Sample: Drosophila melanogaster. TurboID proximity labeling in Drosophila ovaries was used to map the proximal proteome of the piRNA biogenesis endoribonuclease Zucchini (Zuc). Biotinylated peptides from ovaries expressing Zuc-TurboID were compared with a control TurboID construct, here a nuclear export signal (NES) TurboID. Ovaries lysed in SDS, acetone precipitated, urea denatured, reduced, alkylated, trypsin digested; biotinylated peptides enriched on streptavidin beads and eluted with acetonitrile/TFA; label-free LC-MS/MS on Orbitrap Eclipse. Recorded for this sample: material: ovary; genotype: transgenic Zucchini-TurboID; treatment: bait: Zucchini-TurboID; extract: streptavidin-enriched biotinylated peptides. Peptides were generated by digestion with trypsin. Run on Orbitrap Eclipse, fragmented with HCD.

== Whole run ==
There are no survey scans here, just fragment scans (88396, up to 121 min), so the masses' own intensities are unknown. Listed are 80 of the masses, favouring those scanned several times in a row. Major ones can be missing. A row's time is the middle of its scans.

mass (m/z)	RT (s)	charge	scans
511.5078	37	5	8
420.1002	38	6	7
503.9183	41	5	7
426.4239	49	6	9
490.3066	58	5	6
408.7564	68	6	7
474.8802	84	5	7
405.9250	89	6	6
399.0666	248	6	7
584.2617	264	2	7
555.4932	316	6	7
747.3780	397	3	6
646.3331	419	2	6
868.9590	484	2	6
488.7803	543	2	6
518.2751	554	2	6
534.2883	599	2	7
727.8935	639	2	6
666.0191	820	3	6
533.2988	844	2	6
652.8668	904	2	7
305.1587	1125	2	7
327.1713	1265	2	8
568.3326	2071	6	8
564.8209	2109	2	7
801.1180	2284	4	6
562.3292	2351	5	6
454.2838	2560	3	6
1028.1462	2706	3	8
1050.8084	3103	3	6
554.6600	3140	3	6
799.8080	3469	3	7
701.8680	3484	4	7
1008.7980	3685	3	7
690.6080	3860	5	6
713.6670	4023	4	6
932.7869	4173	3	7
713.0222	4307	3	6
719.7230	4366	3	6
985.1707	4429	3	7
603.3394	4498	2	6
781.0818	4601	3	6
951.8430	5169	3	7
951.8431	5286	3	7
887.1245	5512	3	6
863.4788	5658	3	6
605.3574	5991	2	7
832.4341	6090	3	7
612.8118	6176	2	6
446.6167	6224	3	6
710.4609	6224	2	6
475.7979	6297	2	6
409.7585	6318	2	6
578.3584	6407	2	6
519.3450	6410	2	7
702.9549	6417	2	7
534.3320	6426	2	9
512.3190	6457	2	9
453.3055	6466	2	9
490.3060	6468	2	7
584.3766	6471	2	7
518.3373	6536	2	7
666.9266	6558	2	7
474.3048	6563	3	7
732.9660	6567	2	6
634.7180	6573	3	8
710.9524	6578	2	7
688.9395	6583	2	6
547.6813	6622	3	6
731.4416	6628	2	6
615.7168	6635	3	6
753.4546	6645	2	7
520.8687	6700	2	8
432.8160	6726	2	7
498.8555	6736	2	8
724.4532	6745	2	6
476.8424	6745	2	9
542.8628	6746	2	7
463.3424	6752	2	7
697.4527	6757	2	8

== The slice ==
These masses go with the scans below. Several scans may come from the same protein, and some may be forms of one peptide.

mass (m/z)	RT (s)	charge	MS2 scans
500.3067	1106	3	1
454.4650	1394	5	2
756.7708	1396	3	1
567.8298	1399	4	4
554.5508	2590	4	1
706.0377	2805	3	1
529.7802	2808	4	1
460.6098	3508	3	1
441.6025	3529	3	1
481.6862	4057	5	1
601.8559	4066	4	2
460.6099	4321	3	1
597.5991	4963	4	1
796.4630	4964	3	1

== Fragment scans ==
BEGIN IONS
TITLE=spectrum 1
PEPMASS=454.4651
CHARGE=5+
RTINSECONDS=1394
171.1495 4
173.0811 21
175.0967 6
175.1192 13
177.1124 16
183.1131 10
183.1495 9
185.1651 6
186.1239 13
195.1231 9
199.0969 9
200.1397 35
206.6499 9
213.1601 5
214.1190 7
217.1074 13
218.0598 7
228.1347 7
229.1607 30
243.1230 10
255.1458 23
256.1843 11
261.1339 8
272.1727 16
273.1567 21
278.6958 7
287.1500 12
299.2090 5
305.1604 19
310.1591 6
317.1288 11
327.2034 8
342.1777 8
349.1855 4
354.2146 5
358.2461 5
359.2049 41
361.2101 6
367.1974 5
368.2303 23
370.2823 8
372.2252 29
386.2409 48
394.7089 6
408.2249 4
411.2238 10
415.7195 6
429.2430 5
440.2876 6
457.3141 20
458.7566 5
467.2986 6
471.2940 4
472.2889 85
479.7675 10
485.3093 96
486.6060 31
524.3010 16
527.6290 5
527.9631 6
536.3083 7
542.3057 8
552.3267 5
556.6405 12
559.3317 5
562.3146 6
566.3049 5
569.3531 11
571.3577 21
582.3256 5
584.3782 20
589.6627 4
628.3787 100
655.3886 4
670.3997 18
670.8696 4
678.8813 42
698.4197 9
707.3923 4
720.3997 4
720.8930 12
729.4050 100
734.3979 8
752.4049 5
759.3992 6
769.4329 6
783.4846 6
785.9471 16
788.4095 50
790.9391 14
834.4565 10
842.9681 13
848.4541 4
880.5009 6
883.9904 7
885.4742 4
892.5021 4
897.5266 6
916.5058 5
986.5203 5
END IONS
Candidate sequences:
1. SGKIVVNLTGRLNKC(cam)GVISPR: 99%
Protein: Small ribosomal subunit protein uS8A (RpS15Aa, P48149)
Fragment matches:
628.3787: y6
729.4050: y13^2+
485.3093: b5
472.2889: y4
788.4095: y7
386.2409: b4
678.8813: y12^2+
359.2049: y3
486.6060: y13^3+
368.2303: b4-H2O
255.1458: b3-H2O
273.1567: b3
571.3577: y5
584.3782: b6
457.3141: a5
524.3010: y14^3+
785.9471: y14^2+
272.1727: y2
186.1239: internal GK
175.1192: y1
842.9681: y15^2+
720.8930: y13-NH3^2+
317.1288: internal C(cam)GV
834.4565: y15-NH3^2+
698.4197: b7
327.2034: internal VNL
342.1777: y3-NH3
228.1347: y4-NH3^2+
214.1190: internal VN
883.9904: y16-NH3^2+
218.0598: internal C(cam)G
562.3146: y15^3+
185.1651: internal IV-CO
394.7089: y7^2+
467.2986: b5-H2O
358.2461: a4
213.1601: internal IV
299.2090: internal GKI
916.5058: y8
458.7566: y8^2+
892.5021: y16^2+
720.3997: y13-H2O^2+

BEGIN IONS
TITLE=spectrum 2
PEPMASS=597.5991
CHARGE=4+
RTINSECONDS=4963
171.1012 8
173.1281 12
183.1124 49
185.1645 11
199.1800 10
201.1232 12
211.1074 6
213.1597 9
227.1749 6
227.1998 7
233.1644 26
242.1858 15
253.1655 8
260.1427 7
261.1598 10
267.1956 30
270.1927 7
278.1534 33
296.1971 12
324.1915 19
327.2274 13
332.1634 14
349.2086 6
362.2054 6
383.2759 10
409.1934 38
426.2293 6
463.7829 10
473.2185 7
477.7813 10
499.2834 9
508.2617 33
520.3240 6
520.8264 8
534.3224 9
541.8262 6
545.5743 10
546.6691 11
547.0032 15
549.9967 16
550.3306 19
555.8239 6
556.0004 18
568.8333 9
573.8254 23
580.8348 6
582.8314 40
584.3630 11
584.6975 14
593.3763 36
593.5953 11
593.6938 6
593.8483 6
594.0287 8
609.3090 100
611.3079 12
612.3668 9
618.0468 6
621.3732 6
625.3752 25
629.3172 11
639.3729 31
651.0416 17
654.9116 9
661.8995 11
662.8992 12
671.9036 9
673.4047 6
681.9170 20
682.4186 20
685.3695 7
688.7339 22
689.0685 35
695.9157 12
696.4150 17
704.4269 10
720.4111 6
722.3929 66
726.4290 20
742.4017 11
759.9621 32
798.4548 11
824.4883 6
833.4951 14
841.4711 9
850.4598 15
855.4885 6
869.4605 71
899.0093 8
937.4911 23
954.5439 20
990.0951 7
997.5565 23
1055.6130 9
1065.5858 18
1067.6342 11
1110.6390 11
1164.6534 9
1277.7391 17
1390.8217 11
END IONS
Candidate sequences:
1. (pyro)-QVLLRPC(cam)SKVIIKFLTVMMK: 99%
Protein: Small ribosomal subunit protein uS8A (RpS15Aa, P48149) (or a close relative)
Fragment matches:
609.3090: y5
869.4605: y7
722.3929: y6
183.1124: a2
582.8314: b10^2+
409.1934: y3
593.3763: b5
689.0685: y17^3+ 13C
508.2617: y4
278.1534: y2
759.9621: b13^2+
639.3729: b11^2+
233.1644: internal FL-CO
997.5565: y8
937.4911: b8
573.8254: b10-H2O^2+
688.7339: y17^3+
726.4290: y18^3+
324.1915: b3
556.0004: b14^3+
1065.5858: b9
651.0416: y16^3+
1277.7391: b11
696.4150: b12^2+ 13C
850.4598: b7
242.1858: internal IK
332.1634: internal TVM
833.4951: b14^2+
695.9157: b12^2+
296.1971: a3
173.1281: internal TV-CO
201.1232: internal TV
185.1645: internal VL-CO
1390.8217: b12
1110.6390: y9
661.8995: y11^2+
383.2759: internal LLR
261.1598: internal FL
199.1800: internal LL-CO
1164.6534: b10
499.2834: y8^2+
213.1597: internal VL
612.3668: y10^2+
1055.6130: b18^2+
594.0287: b15^3+ 13C
990.0951: b17^2+
473.2185: internal PC(cam)SK
685.3695: internal PC(cam)SKVI
260.1427: y2-H2O
270.1927: internal LR
824.4883: b14-H2O^2+
673.4047: b6-NH3
227.1749: internal LL
593.6938: b15^3+
362.2054: internal FLT
555.8239: y9^2+
211.1074: b2
426.2293: y7-H2O^2+

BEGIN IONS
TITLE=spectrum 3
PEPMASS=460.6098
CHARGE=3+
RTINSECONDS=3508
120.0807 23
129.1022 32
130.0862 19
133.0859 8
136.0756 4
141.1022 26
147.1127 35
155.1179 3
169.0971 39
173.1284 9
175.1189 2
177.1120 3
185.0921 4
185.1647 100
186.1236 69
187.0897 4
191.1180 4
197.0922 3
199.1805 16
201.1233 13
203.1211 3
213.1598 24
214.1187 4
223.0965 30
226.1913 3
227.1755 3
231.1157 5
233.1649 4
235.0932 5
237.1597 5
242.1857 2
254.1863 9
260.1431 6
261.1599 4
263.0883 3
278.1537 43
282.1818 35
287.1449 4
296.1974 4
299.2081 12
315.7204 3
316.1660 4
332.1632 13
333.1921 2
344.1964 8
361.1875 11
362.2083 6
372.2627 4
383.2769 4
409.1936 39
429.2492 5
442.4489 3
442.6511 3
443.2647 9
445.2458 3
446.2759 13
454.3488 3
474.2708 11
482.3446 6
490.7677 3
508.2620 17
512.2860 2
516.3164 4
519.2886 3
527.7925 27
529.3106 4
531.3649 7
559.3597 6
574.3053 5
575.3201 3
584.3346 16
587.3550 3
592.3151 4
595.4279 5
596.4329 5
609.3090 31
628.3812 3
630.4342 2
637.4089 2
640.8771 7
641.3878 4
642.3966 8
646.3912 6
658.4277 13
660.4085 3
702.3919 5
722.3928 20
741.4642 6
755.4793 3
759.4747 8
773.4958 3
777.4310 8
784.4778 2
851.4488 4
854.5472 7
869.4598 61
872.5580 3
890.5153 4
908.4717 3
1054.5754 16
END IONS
Against scan 2, this peptide measures about 1007.56 Da lighter. The peaks in common include that scan's y2, y3, y4, y5, y6 and y7.
Candidate sequences:
1. VIIK(cam)FLTVMMK: 90%
Protein: Small ribosomal subunit protein uS8A (RpS15Aa, P48149) (or a close relative)
Fragment matches:
185.1647: a2
869.4598: y7
278.1537: y2
409.1936: y3
147.1127: y1
129.1022: y1-H2O
609.3090: y5
527.7925: y8^2+
213.1598: b2
120.0807: immonium F
722.3928: y6
130.0862: y1-NH3
508.2620: y4
1054.5754: y8
584.3346: y9^2+
199.1805: internal II-CO
446.2759: internal IK(cam)F
658.4277: b5
332.1632: internal TVM
201.1233: internal TV
299.2081: internal IK(cam)
173.1284: internal TV-CO
344.1964: internal FLT-H2O
854.5472: b7-H2O
640.8771: y10^2+
362.2083: internal FLT
559.3597: internal IIK(cam)F
260.1431: y2-H2O
231.1157: internal VM
235.0932: internal MM-CO
851.4488: y7-H2O
261.1599: internal FL
233.1649: internal FL-CO
227.1755: internal II
263.0883: internal MM
203.1211: internal VM-CO
872.5580: b7
445.2458: internal LTVM
630.4342: a5
333.1921: internal K(cam)F

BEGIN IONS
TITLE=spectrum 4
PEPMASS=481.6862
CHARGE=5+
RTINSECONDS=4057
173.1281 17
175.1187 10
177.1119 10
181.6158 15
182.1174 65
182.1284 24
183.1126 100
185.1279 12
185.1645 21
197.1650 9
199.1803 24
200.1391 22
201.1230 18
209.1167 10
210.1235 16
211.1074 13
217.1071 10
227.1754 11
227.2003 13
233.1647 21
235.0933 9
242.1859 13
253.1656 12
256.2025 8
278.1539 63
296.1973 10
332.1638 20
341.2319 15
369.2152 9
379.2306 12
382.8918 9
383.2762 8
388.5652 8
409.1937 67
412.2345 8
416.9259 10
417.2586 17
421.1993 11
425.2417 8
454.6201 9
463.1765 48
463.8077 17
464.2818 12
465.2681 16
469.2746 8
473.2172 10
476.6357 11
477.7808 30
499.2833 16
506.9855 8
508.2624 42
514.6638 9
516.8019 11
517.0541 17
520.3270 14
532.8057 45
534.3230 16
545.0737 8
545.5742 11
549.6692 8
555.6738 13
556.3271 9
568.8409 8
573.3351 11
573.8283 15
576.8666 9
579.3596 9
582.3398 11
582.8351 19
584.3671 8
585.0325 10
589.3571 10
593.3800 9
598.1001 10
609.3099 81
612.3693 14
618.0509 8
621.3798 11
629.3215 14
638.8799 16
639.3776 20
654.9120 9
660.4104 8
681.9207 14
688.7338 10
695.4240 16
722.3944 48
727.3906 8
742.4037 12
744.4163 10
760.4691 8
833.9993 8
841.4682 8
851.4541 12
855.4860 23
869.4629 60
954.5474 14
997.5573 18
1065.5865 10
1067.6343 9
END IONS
Against scan 2, the neutral mass is about 17.03 Da heavier. Recurring here: that scan's y4, y5, y6, y7, y8, y8^2+, y10^2+ and y17^3+.
Candidate sequences:
1. QVLLRPC(cam)SKVIIKFLTVMMK: 90%
Protein: Small ribosomal subunit protein uS8A (RpS15Aa, P48149) (or a close relative)
Fragment matches:
609.3099: y5
409.1937: y3
278.1539: y2
869.4629: y7
722.3944: y6
532.8057: b9-H2O^2+
508.2624: y4
200.1391: a2
332.1638: internal TVM
639.3776: b11-NH3^2+
582.8351: b10-NH3^2+
997.5573: y8
695.4240: b12-H2O^2+
638.8799: b11-H2O^2+
499.2833: y8^2+
210.1235: b2-H2O
612.3693: y10^2+
211.1074: b2-NH3
851.4541: y7-H2O
582.3398: b10-H2O^2+
473.2172: internal PC(cam)SK
1065.5865: b9-NH3
688.7338: y17^3+
593.3800: b5-NH3
383.2762: internal LLR
425.2417: b7-H2O^2+

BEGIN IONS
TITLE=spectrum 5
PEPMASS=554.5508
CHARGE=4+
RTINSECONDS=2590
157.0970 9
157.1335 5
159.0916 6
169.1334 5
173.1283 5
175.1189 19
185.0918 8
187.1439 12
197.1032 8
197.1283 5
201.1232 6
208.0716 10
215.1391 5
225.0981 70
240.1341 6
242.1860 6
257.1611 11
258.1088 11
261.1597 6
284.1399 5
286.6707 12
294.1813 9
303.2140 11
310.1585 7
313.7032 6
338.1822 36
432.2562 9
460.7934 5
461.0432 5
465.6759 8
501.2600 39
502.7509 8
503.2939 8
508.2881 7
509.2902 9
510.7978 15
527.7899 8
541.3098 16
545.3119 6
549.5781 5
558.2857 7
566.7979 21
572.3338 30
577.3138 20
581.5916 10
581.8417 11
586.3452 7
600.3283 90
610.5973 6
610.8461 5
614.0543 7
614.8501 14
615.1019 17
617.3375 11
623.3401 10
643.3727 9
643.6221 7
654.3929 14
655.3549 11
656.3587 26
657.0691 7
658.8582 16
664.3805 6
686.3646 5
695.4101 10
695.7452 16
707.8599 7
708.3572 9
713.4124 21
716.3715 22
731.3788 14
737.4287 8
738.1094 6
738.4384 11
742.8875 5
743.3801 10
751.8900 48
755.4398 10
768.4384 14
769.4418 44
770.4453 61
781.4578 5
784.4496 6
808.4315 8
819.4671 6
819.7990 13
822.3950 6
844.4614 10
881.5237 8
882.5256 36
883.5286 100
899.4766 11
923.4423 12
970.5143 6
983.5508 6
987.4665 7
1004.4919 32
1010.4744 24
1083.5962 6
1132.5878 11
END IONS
Candidate sequences:
1. VRMNVLADALKC(cam)INNAEKR: 99%
Protein: Small ribosomal subunit protein uS8A (RpS15Aa, P48149) (or a close relative)
Fragment matches:
600.3283: b5
751.8900: y13^2+
501.2600: b4
1004.4919: y8
572.3338: a5
716.3715: y12^2+
713.4124: b6
566.7979: y9^2+
175.1189: y1
658.8582: y11^2+
731.3788: y6
899.4766: b8
258.1088: internal ADA
617.3375: y5
303.2140: y2
1132.5878: y9
623.3401: y10^2+
743.3801: y13-NH3^2+
844.4614: y7
708.3572: y12-NH3^2+ 13C
432.2562: y3
503.2939: y4
808.4315: y14^2+
502.7509: y8^2+
558.2857: y9-NH3^2+
987.4665: y8-NH3
707.8599: y12-NH3^2+
970.5143: b9
1083.5962: b10
784.4496: b7
686.3646: b12^2+
742.8875: y13-H2O^2+
Looks chimeric with: SHLLFFVSR, 2+, precursor 553.31. Ions: b2 225.0981, b3 338.1822, y4 508.2881, y5 655.3549, y6 768.4384, y7 881.5237

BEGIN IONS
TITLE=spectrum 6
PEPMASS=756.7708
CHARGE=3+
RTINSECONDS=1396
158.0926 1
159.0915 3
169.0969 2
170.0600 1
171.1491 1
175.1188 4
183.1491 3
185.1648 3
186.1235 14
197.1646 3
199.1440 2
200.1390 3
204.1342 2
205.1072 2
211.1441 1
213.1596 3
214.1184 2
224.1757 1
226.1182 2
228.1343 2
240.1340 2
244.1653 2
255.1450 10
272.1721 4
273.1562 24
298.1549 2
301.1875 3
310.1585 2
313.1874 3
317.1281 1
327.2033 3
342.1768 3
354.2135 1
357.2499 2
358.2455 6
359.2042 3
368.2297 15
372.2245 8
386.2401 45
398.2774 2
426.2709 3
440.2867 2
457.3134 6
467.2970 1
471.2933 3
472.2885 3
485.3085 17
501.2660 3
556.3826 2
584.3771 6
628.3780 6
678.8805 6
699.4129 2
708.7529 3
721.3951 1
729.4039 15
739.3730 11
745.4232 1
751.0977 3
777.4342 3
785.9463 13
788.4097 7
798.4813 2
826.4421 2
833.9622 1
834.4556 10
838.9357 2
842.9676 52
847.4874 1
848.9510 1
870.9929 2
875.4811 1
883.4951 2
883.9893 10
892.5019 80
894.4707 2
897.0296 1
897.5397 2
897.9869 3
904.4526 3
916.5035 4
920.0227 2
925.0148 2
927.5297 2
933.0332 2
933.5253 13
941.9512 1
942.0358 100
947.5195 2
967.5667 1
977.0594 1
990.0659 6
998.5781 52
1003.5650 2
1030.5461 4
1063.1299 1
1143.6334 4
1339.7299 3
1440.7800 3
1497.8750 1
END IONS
Same neutral mass as scan 1, at another charge and at about the same time. Shared peaks include scan 1's y6, y7, y8, y12^2+, y13^2+, y14^2+, y15^2+ and y16^2+.
Candidate sequences:
1. SGKIVVNLTGRLNKC(cam)GVISPR: 99%
Protein: Small ribosomal subunit protein uS8A (RpS15Aa, P48149)
Fragment matches:
942.0358: y17^2+
892.5019: y16^2+
998.5781: y18^2+
842.9676: y15^2+
386.2401: b4
273.1562: b3
485.3085: b5
368.2297: b4-H2O
729.4039: y13^2+
186.1235: internal GK
933.5253: y17-NH3^2+
785.9463: y14^2+
834.4556: y15-NH3^2+
883.9893: y16-NH3^2+
255.1450: b3-H2O
788.4097: y7
628.3780: y6
990.0659: b19-H2O^2+
678.8805: y12^2+
584.3771: b6
457.3134: a5
358.2455: a4
1030.5461: y9
272.1721: y2
1143.6334: y10
175.1188: y1
916.5035: y8
313.1874: internal VVN
213.1596: internal IV
708.7529: y19^3+
359.2042: y3
342.1768: y3-NH3
472.2885: y4
1339.7299: y12-NH3
751.0977: p-NH3^3+
1440.7800: y13-NH3
185.1648: internal IV-CO
327.2033: internal VNL
777.4342: y14-NH3^2+
426.2709: internal IVVN
933.0332: y17-H2O^2+
199.1440: internal VV
398.2774: internal GKIV
214.1184: internal VN
556.3826: a6
228.1343: y4-NH3^2+
883.4951: y16-H2O^2+
158.0926: y1-NH3
317.1281: internal C(cam)GV
171.1491: internal VV-CO
467.2970: b5-H2O
833.9622: y15-H2O^2+

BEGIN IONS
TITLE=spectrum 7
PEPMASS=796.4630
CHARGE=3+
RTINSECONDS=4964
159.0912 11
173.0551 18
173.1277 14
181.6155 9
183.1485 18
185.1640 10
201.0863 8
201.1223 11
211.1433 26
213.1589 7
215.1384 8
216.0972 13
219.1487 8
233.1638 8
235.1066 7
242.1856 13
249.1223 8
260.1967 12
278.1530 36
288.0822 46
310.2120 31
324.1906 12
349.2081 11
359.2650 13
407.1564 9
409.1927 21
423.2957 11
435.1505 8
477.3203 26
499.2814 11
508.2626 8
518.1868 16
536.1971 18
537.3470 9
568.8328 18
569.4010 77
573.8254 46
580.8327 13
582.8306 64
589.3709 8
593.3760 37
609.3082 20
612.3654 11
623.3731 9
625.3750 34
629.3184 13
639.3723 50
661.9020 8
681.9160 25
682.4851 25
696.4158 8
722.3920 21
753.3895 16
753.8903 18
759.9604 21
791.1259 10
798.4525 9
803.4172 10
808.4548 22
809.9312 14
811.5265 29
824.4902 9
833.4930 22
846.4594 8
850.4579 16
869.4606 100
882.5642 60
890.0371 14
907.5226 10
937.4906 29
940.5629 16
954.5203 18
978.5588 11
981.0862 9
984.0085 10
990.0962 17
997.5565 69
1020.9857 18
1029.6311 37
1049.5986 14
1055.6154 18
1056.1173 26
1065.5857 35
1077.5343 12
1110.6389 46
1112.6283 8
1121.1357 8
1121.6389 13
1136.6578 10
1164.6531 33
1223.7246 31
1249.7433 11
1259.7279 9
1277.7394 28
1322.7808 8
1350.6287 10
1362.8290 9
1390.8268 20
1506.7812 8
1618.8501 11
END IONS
Same neutral mass as scan 2, in a different charge state and at about the same time. The peaks in common include that scan's y5, y6, y7, y8, y8^2+, y9, y10^2+ and y11^2+.
Candidate sequences:
1. (pyro)-QVLLRPC(cam)SKVIIKFLTVMMK: 99%
Protein: Small ribosomal subunit protein uS8A (RpS15Aa, P48149) (or a close relative)
Fragment matches:
869.4606: y7
997.5565: y8
582.8306: b10^2+
639.3723: b11^2+
1110.6389: y9
573.8254: b10-H2O^2+
593.3760: b5
278.1530: y2
1065.5857: b9
1164.6531: b10
1223.7246: y10
937.4906: b8
1277.7394: b11
1056.1173: b18^2+ 13C
833.4930: b14^2+
722.3920: y6
759.9604: b13^2+
409.1927: y3
1390.8268: b12
609.3082: y5
1055.6154: b18^2+
990.0962: b17^2+
940.5629: b16^2+
850.4579: b7
173.1277: internal TV-CO
890.0371: b15^2+
1121.6389: b19^2+ 13C
242.1856: internal IK
324.1906: b3
1249.7433: a11
612.3654: y10^2+
499.2814: y8^2+
201.1223: internal TV
185.1640: internal VL-CO
1136.6578: a10
1259.7279: b11-H2O
824.4902: b14-H2O^2+
981.0862: b17-H2O^2+
1362.8290: a12
215.1384: internal LT
1121.1357: b19^2+
1322.7808: y11
1112.6283: b19-NH3^2+
661.9020: y11^2+
508.2626: y4
213.1589: internal VL

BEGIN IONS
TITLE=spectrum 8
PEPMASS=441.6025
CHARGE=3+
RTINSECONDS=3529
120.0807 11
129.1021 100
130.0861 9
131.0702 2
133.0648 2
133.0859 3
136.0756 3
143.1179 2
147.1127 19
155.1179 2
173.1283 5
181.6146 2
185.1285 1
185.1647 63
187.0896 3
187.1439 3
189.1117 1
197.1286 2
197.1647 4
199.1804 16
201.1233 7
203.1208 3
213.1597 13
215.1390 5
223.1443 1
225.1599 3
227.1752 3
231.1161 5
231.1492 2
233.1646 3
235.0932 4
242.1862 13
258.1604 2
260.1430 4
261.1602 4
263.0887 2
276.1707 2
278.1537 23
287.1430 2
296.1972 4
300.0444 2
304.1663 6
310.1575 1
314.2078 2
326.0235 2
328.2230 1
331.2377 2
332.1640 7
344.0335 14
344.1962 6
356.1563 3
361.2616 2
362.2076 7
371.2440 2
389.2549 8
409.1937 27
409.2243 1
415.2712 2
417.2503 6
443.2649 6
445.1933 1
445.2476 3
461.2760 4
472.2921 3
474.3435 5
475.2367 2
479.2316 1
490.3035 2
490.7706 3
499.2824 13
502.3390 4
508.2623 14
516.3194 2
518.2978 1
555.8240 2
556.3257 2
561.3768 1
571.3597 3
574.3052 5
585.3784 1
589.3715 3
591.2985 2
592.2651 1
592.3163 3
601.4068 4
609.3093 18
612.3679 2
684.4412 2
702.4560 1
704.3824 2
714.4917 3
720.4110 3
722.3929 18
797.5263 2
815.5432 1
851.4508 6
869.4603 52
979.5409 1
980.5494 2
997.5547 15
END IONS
Compared with scan 3, the neutral mass is about 57.02 Da lighter. The peaks in common include scan 3's b2, y1, y2, y3, y4, y5, y6 and y7. Moved by the same mass, divided by the ion's charge: that scan's b5 to 601.4068, b7 to 815.5432, y8 to 997.5547, y8^2+ to 499.2824, y9^2+ to 555.8240.
Candidate sequences:
1. VIIKFLTVMMK: 99%
Protein: Small ribosomal subunit protein uS8A (RpS15Aa, P48149) (or a close relative)
Fragment matches:
129.1021: y1-H2O
185.1647: a2
869.4603: y7
409.1937: y3
278.1537: y2
147.1127: y1
609.3093: y5
722.3929: y6
199.1804: internal II-CO
997.5547: y8
508.2623: y4
499.2824: y8^2+
213.1597: b2
242.1862: internal IK
120.0807: immonium F
130.0861: y1-NH3
389.2549: internal IKF
362.2076: internal FLT
201.1233: internal TV
332.1640: internal TVM
344.1962: internal FLT-H2O
851.4508: y7-H2O
173.1283: internal TV-CO
231.1161: internal VM
215.1390: internal LT
502.3390: internal IIKF
235.0932: internal MM-CO
296.1972: internal LTV-H2O
601.4068: b5
261.1602: internal FL
461.2760: internal FLTV
260.1430: y2-H2O
203.1208: internal VM-CO
490.7706: y8-NH3^2+
233.1646: internal FL-CO
227.1752: internal II
187.1439: internal LT-CO
445.2476: internal LTVM
714.4917: b6
197.1286: internal LT-H2O
314.2078: internal LTV
556.3257: y9^2+ 13C
490.3035: internal KFLT
555.8240: y9^2+
263.0887: internal MM
704.3824: y6-H2O
612.3679: y10^2+
276.1707: internal KF
591.2985: y5-H2O
797.5263: b7-H2O
979.5409: y8-H2O
815.5432: b7

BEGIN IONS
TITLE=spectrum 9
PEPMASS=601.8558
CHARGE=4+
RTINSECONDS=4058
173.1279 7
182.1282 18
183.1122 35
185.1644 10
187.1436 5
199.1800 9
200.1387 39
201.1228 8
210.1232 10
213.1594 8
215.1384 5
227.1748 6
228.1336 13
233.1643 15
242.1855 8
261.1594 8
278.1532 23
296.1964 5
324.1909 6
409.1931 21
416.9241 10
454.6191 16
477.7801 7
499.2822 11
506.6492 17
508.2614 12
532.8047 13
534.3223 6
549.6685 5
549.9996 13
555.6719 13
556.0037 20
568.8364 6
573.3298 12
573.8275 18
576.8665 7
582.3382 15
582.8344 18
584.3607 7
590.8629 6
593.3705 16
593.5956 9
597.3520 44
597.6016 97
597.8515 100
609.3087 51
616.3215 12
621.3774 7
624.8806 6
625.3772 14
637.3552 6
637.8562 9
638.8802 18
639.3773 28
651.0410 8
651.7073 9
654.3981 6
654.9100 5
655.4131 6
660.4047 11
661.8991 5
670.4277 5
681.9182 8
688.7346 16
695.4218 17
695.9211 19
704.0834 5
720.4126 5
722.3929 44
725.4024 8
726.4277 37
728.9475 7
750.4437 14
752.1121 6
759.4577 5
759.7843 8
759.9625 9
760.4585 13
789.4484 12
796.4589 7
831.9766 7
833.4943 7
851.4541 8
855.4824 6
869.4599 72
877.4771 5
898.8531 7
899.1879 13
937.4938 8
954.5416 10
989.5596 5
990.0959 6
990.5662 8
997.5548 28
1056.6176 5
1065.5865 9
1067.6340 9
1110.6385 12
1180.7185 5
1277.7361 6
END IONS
Same neutral mass as scan 4, at another charge and at about the same time. Shared peaks include that scan's y3, y4, y5, y6, y7, y8, y8^2+ and y17^3+.
Candidate sequences:
1. QVLLRPC(cam)SKVIIKFLTVMMK: 99%
Protein: Small ribosomal subunit protein uS8A (RpS15Aa, P48149) (or a close relative)
Fragment matches:
597.8515: p-NH3^4+ 13C
597.6016: p-NH3^4+
869.4599: y7
609.3087: y5
597.3520: p-H2O^4+
722.3929: y6
200.1387: a2
726.4277: y18^3+
183.1122: internal TV-H2O
639.3773: b11-NH3^2+
997.5548: y8
278.1532: y2
409.1931: y3
695.9211: b12-NH3^2+
638.8802: b11-H2O^2+
582.8344: b10-NH3^2+
695.4218: b12-H2O^2+
593.3705: b5-NH3
688.7346: y17^3+
233.1643: internal FL-CO
582.3382: b10-H2O^2+
532.8047: b9-H2O^2+
760.4585: y13-H2O^2+
228.1336: b2
508.2614: y4
1110.6385: y9
499.2822: y8^2+
185.1644: internal VL-CO
210.1232: b2-H2O
1065.5865: b9-NH3
759.9625: b13-NH3^2+
199.1800: internal LL-CO
201.1228: internal TV
851.4541: y7-H2O
261.1594: internal FL
651.0410: y16^3+
213.1594: internal VL
242.1855: internal IK
937.4938: b8-NH3
173.1279: internal TV-CO
833.4943: b14-NH3^2+
324.1909: b3-NH3
1277.7361: b11-NH3
990.0959: b17-NH3^2+
227.1748: internal LL
215.1384: internal LT
661.8991: y11^2+
187.1436: internal LT-CO
759.4577: y19^3+

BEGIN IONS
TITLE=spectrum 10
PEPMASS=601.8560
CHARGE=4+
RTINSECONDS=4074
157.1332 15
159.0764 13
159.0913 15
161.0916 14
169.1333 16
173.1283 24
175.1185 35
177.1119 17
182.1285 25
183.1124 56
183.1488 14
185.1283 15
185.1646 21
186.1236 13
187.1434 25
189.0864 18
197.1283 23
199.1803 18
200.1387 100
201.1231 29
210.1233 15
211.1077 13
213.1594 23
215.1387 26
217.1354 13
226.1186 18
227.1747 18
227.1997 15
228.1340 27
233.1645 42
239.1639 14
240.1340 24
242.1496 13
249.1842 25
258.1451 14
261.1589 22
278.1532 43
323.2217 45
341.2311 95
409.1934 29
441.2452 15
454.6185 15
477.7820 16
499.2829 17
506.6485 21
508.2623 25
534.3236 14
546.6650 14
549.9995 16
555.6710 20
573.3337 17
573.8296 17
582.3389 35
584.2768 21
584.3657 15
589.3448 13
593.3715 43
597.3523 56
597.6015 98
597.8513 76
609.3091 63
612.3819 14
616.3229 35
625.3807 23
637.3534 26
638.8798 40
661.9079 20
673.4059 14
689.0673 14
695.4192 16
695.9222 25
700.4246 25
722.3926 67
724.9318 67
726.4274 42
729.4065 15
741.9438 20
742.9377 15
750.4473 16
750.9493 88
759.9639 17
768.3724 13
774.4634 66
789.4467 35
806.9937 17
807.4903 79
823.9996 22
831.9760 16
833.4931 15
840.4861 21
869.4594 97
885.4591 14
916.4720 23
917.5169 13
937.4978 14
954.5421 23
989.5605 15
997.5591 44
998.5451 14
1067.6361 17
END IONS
The same neutral mass as scan 4, at another charge and at about the same time. The peaks in common include scan 4's y2, y3, y4, y5, y6, y7, y8 and y8^2+.
Candidate sequences:
1. QVLLRPC(cam)SKVIIKFLTVMMK: 90%
Protein: Small ribosomal subunit protein uS8A (RpS15Aa, P48149) (or a close relative)
Fragment matches:
200.1387: a2
597.6015: p-NH3^4+
869.4594: y7
597.8513: p-NH3^4+ 13C
722.3926: y6
609.3091: y5
597.3523: p-H2O^4+
997.5591: y8
593.3715: b5-NH3
278.1532: y2
726.4274: y18^3+
638.8798: b11-H2O^2+
582.3389: b10-H2O^2+
409.1934: y3
228.1340: b2
508.2623: y4
695.9222: b12-H2O^2+ 13C
499.2829: y8^2+
759.9639: b13-NH3^2+
695.4192: b12-H2O^2+
210.1233: b2-H2O
833.4931: b14-NH3^2+
937.4978: b8-NH3
211.1077: b2-NH3

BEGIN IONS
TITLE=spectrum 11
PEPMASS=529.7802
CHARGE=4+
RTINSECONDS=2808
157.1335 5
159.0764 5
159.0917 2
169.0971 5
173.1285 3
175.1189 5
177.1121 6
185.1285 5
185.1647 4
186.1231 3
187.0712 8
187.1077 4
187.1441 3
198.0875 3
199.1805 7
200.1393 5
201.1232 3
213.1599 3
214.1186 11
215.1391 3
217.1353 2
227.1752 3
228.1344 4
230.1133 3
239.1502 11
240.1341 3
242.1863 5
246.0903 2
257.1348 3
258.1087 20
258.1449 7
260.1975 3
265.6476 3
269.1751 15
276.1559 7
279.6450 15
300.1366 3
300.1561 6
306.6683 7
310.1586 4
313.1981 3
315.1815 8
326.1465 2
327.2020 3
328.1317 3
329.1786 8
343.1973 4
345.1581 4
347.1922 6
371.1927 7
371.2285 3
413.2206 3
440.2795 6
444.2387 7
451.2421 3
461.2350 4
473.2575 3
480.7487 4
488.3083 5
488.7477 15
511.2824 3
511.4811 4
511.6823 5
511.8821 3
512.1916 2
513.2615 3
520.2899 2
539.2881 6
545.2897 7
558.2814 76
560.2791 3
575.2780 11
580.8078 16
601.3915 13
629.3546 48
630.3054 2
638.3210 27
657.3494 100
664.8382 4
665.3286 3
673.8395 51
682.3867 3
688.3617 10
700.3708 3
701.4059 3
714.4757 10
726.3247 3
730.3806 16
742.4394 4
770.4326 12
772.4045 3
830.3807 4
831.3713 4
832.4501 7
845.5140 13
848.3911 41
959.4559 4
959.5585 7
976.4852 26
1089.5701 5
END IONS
Candidate sequences:
1. (cam)-VRMNVLADALKC(cam)INNAEK: 70%
Protein: Small ribosomal subunit protein uS8A (RpS15Aa, P48149) (or a close relative), if the peptide is right
Fragment matches:
657.3494: b5
558.2814: b4
673.8395: y12^2+
629.3546: a5
848.3911: y7
638.3210: y11^2+
976.4852: y8
258.1087: internal ADA
730.3806: y13^2+
580.8078: y10^2+
488.7477: y8^2+
279.6450: b4^2+
770.4326: b6
214.1186: internal NV
575.2780: y5
688.3617: y6
187.0712: internal AD
329.1786: b5^2+
258.1449: y2-H2O
276.1559: y2
444.2387: b3
371.1927: internal LADA
545.2897: y9^2+
300.1561: internal LAD
347.1922: y3
157.1335: internal LA-CO
242.1863: internal LK
200.1393: internal IN-CO
159.0764: internal AD-CO
185.1285: internal LA
1089.5701: y9
830.3807: y7-H2O
461.2350: y4
228.1344: internal IN
345.1581: internal MNV
959.4559: y8-NH3
742.4394: a6
831.3713: y7-NH3
185.1647: internal VL-CO
664.8382: y12-H2O^2+
665.3286: y12-NH3^2+
313.1981: b2
186.1231: internal NV-CO
213.1599: internal VL
327.2020: internal NVL
246.0903: internal MN

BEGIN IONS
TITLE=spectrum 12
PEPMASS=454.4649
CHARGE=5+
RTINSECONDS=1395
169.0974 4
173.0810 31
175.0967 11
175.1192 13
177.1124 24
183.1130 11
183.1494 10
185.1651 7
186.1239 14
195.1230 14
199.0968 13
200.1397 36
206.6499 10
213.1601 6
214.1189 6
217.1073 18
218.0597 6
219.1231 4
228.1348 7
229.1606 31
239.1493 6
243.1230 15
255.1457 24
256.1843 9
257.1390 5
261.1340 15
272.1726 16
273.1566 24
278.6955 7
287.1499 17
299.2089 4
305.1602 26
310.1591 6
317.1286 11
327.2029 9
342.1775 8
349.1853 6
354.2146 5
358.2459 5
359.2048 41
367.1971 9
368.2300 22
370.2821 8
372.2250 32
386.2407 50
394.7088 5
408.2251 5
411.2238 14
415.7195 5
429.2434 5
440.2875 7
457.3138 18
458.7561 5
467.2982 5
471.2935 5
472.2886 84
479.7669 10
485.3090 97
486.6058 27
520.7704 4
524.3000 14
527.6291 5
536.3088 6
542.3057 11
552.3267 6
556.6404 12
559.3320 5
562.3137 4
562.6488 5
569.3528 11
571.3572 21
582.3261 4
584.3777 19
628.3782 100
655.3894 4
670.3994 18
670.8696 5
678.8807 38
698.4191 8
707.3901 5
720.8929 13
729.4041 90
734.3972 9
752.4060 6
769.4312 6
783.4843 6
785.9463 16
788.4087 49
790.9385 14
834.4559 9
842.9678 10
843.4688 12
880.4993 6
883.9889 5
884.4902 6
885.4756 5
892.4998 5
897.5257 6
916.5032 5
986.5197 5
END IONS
Same precursor as scan 1 and at about the same time. The peaks in common include scan 1's y12^2+, y13^2+, y13^3+, y14^2+, y14^3+, y15^2+, y15^3+ and y16^2+.
Candidate sequences:
1. SGKIVVNLTGRLNKC(cam)GVISPR: 99%
Protein: Small ribosomal subunit protein uS8A (RpS15Aa, P48149)
Fragment matches:
628.3782: y6
485.3090: b5
729.4041: y13^2+
472.2886: y4
386.2407: b4
788.4087: y7
359.2048: y3
678.8807: y12^2+
486.6058: y13^3+
255.1457: b3-H2O
273.1566: b3
368.2300: b4-H2O
571.3572: y5
584.3777: b6
457.3138: a5
785.9463: y14^2+
272.1726: y2
186.1239: internal GK
524.3000: y14^3+
175.1192: y1
720.8929: y13-NH3^2+
843.4688: y15^2+ 13C
317.1286: internal C(cam)GV
842.9678: y15^2+
834.4559: y15-NH3^2+
327.2029: internal VNL
698.4191: b7
342.1775: y3-NH3
228.1348: y4-NH3^2+
185.1651: internal IV-CO
214.1189: internal VN
218.0597: internal C(cam)G
884.4902: y16-NH3^2+ 13C
213.1601: internal IV
562.6488: y15^3+ 13C
467.2982: b5-H2O
458.7561: y8^2+
892.4998: y16^2+
358.2459: a4
394.7088: y7^2+
916.5032: y8
883.9889: y16-NH3^2+
562.3137: y15^3+
299.2089: internal GKI

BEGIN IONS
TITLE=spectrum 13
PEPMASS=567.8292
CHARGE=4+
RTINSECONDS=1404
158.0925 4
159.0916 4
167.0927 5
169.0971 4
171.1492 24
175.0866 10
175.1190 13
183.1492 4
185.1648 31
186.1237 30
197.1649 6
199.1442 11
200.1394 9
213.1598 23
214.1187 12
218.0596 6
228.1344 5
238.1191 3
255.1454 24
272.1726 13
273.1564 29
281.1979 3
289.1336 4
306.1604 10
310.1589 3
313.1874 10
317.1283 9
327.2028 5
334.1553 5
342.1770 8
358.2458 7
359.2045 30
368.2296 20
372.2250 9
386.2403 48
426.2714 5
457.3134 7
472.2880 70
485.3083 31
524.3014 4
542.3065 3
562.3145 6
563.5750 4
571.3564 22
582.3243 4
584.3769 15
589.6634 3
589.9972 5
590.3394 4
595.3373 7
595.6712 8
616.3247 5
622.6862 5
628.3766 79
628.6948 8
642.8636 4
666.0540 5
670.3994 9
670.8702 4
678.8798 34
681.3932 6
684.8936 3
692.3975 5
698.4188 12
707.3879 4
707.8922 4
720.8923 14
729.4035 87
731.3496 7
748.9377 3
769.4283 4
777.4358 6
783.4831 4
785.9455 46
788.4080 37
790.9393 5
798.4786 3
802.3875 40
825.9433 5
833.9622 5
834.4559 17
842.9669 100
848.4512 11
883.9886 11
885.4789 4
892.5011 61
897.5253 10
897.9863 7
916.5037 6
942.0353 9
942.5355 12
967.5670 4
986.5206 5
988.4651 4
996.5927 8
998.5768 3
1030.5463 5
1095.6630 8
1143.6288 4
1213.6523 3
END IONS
The same neutral mass as scan 12, at another charge and at about the same time. Shared peaks include scan 12's y8, y12^2+, y13^2+, y14^2+, y14^3+, y15^2+, y15^3+ and y16^2+.
Candidate sequences:
1. SGKIVVNLTGRLNKC(cam)GVISPR: 99%
Protein: Small ribosomal subunit protein uS8A (RpS15Aa, P48149)
Fragment matches:
842.9669: y15^2+
729.4035: y13^2+
628.3766: y6
472.2880: y4
892.5011: y16^2+
386.2403: b4
785.9455: y14^2+
788.4080: y7
678.8798: y12^2+
185.1648: internal IV-CO
485.3083: b5
359.2045: y3
186.1237: internal GK
273.1564: b3
171.1492: internal VV-CO
255.1454: b3-H2O
213.1598: internal IV
571.3564: y5
368.2296: b4-H2O
834.4559: y15-NH3^2+
584.3769: b6
720.8923: y13-NH3^2+
272.1726: y2
175.1190: y1
698.4188: b7
942.5355: y17^2+ 13C
214.1187: internal VN
883.9886: y16-NH3^2+
199.1442: internal VV
313.1874: internal VVN
942.0353: y17^2+
317.1283: internal C(cam)GV
595.6712: y16^3+ 13C
342.1770: y3-NH3
358.2458: a4
457.3134: a5
595.3373: y16^3+
777.4358: y14-NH3^2+
562.3145: y15^3+
681.3932: b7-NH3
218.0596: internal C(cam)G
916.5037: y8
327.2028: internal VNL
666.0540: y18^3+
426.2714: internal IVVN
833.9622: y15-H2O^2+
1030.5463: y9
228.1344: y4-NH3^2+
524.3014: y14^3+
1143.6288: y10
563.5750: p-NH3^4+
158.0925: y1-NH3
289.1336: internal KC(cam)
998.5768: y18^2+

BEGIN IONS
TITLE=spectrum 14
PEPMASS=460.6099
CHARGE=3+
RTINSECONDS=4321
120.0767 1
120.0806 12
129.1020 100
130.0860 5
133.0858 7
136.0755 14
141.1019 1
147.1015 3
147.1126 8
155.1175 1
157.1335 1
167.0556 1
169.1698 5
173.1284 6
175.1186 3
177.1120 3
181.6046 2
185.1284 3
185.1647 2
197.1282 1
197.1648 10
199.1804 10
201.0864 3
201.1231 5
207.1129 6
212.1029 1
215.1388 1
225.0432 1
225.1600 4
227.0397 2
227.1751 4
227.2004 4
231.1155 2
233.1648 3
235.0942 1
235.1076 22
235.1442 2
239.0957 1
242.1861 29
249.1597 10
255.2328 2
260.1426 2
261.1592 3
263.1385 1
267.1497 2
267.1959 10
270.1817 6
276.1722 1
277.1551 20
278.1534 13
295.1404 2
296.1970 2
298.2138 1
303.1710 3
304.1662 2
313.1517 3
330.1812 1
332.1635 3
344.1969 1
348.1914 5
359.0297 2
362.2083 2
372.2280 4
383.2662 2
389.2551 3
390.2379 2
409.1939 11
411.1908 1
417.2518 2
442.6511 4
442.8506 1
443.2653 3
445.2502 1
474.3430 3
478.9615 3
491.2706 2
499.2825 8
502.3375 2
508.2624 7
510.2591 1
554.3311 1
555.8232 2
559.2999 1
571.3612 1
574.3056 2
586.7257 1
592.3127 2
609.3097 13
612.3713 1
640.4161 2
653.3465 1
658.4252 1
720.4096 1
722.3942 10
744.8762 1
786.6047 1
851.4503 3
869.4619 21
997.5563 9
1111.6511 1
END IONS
The same precursor as scan 3, but 14 min later. A modification may sit on another residue here, which would move the fragments between the two sites. Shared peaks include scan 3's b5, y1, y2, y3, y4, y5, y6 and y7.
Candidate sequences:
1. (cam)-VIIKFLTVMMK: 90%
Protein: Small ribosomal subunit protein uS8A (RpS15Aa, P48149) (or a close relative)
Fragment matches:
129.1020: a1
242.1861: a2
869.4619: y7
278.1534: y2
609.3097: y5
120.0806: immonium F
409.1939: y3
199.1804: internal II-CO
722.3942: y6
997.5563: y8
147.1126: y1
499.2825: y8^2+
508.2624: y4
173.1284: internal TV-CO
270.1817: b2
130.0860: y1-NH3
201.1231: internal TV
227.1751: internal II
332.1635: internal TVM
851.4503: y7-H2O
389.2551: internal IKF
261.1592: internal FL
233.1648: internal FL-CO
362.2083: internal FLT
231.1155: internal VM
383.2662: b3
555.8232: y9^2+
640.4161: b5-H2O
260.1426: y2-H2O
502.3375: internal IIKF
445.2502: internal LTVM
344.1969: internal FLT-H2O
658.4252: b5
276.1722: internal KF
612.3713: y10^2+
215.1388: internal LT
197.1282: internal LT-H2O

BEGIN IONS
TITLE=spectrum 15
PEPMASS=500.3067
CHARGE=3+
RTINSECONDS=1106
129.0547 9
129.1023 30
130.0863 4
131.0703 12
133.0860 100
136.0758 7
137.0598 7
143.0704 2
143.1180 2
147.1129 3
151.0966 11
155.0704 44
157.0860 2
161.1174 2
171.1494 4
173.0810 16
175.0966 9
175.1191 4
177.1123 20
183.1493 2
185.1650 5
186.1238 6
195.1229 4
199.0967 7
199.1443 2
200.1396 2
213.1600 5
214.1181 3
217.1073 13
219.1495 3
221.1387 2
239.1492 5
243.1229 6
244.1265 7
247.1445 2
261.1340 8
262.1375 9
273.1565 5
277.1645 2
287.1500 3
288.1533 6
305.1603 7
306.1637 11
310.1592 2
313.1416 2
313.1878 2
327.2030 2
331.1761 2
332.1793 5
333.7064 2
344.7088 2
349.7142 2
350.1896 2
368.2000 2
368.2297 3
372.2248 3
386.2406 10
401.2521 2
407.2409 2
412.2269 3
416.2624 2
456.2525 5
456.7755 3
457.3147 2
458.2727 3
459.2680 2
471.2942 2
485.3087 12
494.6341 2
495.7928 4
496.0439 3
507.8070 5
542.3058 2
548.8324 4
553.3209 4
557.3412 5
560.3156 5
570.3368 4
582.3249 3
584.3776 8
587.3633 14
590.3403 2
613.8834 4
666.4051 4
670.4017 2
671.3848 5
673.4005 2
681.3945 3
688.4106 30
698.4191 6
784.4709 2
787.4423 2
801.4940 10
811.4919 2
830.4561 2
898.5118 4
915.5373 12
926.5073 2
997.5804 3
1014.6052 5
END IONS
Relative to scan 13, this peptide measures about 769.39 Da lighter. Shared peaks include scan 13's b3, b4, b5, b6 and b7. Moved by the same mass, divided by the ion's charge: that scan's y8 to 147.1129 (y1 here), y13^2+ to 344.7088 (y6^2+ here), y14^2+ to 401.2521 (y7^2+ here), y15^2+ to 458.2727 (y8^2+ here), y16^2+ to 507.8070 (y9^2+ here).
Candidate sequences:
1. SGKIVVNLTGRLNK: 99%
Protein: Small ribosomal subunit protein uS8A (RpS15Aa, P48149)
Fragment matches:
129.1023: y1-H2O
688.4106: y6
587.3633: y5
915.5373: y8
485.3087: b5
386.2406: b4
801.4940: y7
584.3776: b6
244.1265: y2-NH3
698.4191: b7
1014.6052: y9
273.1565: b3
671.3848: y6-NH3
507.8070: y9^2+
557.3412: y10^2+
613.8834: y11^2+
548.8324: y10-NH3^2+
898.5118: y8-NH3
130.0863: y1-NH3
570.3368: y5-NH3
368.2297: b4-H2O
456.7755: b9^2+
147.1129: y1
458.2727: y8^2+
681.3945: b7-NH3
997.5804: y9-NH3
494.6341: p-NH3^3+
344.7088: y6^2+
401.2521: y7^2+
670.4017: y6-H2O
457.3147: a5
313.1878: internal VVN
349.7142: b7^2+
471.2942: y13^3+
327.2030: internal VNL
784.4709: y7-NH3

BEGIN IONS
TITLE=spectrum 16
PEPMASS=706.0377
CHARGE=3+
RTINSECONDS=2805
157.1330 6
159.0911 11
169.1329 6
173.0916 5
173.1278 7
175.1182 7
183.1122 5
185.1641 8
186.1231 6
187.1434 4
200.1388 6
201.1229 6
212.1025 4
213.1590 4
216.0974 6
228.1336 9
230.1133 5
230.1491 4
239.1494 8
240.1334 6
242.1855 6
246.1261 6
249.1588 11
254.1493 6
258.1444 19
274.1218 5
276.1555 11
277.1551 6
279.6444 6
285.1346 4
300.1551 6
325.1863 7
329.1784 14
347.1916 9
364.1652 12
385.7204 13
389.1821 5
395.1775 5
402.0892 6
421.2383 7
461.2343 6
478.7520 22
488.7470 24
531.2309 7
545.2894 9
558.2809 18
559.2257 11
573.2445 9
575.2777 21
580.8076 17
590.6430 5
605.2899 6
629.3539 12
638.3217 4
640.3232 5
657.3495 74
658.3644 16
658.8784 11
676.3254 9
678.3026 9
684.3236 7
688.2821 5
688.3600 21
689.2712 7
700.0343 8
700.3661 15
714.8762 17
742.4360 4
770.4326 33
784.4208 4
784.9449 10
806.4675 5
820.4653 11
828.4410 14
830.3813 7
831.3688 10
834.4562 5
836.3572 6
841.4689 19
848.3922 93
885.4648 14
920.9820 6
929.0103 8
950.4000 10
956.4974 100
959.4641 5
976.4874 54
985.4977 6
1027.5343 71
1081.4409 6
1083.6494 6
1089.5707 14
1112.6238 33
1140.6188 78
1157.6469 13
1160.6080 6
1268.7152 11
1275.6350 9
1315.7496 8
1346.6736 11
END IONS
Candidate sequences:
1. VRM(cam)NVLADALKC(cam)INNAEK: 35%
2. (cam)-VRMNVLADALKC(cam)INNAEK: 15%
Protein: Small ribosomal subunit protein uS8A (RpS15Aa, P48149) (or a close relative), if the peptide is right
Fragment matches (best match):
956.4974: b8
848.3922: y7
1140.6188: b10
657.3495: b5
1027.5343: b9
976.4874: y8
1112.6238: a10
770.4326: b6
488.7470: y8^2+
478.7520: b8^2+
688.3600: y6
575.2777: y5
841.4689: b7
258.1444: y2-H2O
558.2809: b4
580.8076: y10^2+
714.8762: b12^2+
700.3661: p-NH3^3+
885.4648: b15^2+
1089.5707: y9
828.4410: b14^2+
329.1784: b5^2+
385.7204: b6^2+
629.3539: a5
276.1555: y2
1268.7152: b11
1346.6736: y12
831.3688: y7-NH3
347.1916: y3
545.2894: y9^2+
1275.6350: y11
228.1336: internal IN
700.0343: p-H2O^3+
239.1494: b2-NH3
185.1641: internal VL-CO
830.3813: y7-H2O
421.2383: b7^2+
200.1388: internal IN-CO
1160.6080: y10
300.1551: internal LAD
461.2343: y4
246.1261: internal C(cam)I-CO
242.1855: internal LK
985.4977: b17^2+
279.6444: b4^2+
920.9820: b16^2+
959.4641: y8-NH3
274.1218: internal C(cam)I
640.3232: b5-NH3
742.4360: a6
638.3217: y11^2+
213.1590: internal VL

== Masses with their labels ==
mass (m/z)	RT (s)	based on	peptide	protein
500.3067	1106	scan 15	SGKIVVNLTGRLNK	RpS15Aa
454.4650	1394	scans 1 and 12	SGKIVVNLTGRLNKC(cam)GVISPR	RpS15Aa
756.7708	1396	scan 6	SGKIVVNLTGRLNKC(cam)GVISPR	RpS15Aa
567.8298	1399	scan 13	SGKIVVNLTGRLNKC(cam)GVISPR	RpS15Aa
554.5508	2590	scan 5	VRMNVLADALKC(cam)INNAEKR	RpS15Aa (or a close relative)
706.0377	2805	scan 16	VRM(cam)NVLADALKC(cam)INNAEK (only a guess)	RpS15Aa (or a close relative), if the peptide is right
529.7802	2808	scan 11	(cam)-VRMNVLADALKC(cam)INNAEK (uncertain)	RpS15Aa (or a close relative), if the peptide is right
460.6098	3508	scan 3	VIIK(cam)FLTVMMK	RpS15Aa (or a close relative)
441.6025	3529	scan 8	VIIKFLTVMMK	RpS15Aa (or a close relative)
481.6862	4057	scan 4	QVLLRPC(cam)SKVIIKFLTVMMK	RpS15Aa (or a close relative)
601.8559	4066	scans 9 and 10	QVLLRPC(cam)SKVIIKFLTVMMK	RpS15Aa (or a close relative)
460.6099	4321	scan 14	(cam)-VIIKFLTVMMK	RpS15Aa (or a close relative)
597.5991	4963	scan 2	(pyro)-QVLLRPC(cam)SKVIIKFLTVMMK	RpS15Aa (or a close relative)
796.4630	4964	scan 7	(pyro)-QVLLRPC(cam)SKVIIKFLTVMMK	RpS15Aa (or a close relative)

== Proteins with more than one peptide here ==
- Scans 1, 2, 3, 4, 5, 6, 7, 8, 9, 10, 12, 13, 14 and 15: 5 peptides of Small ribosomal subunit protein uS8A (RpS15Aa, P48149). These scans cover residues 2-20, 24-43 and 58-78 of its 130 residues. 3 of the peptides could also come from a close relative. Scans 11 and 16 may belong here too.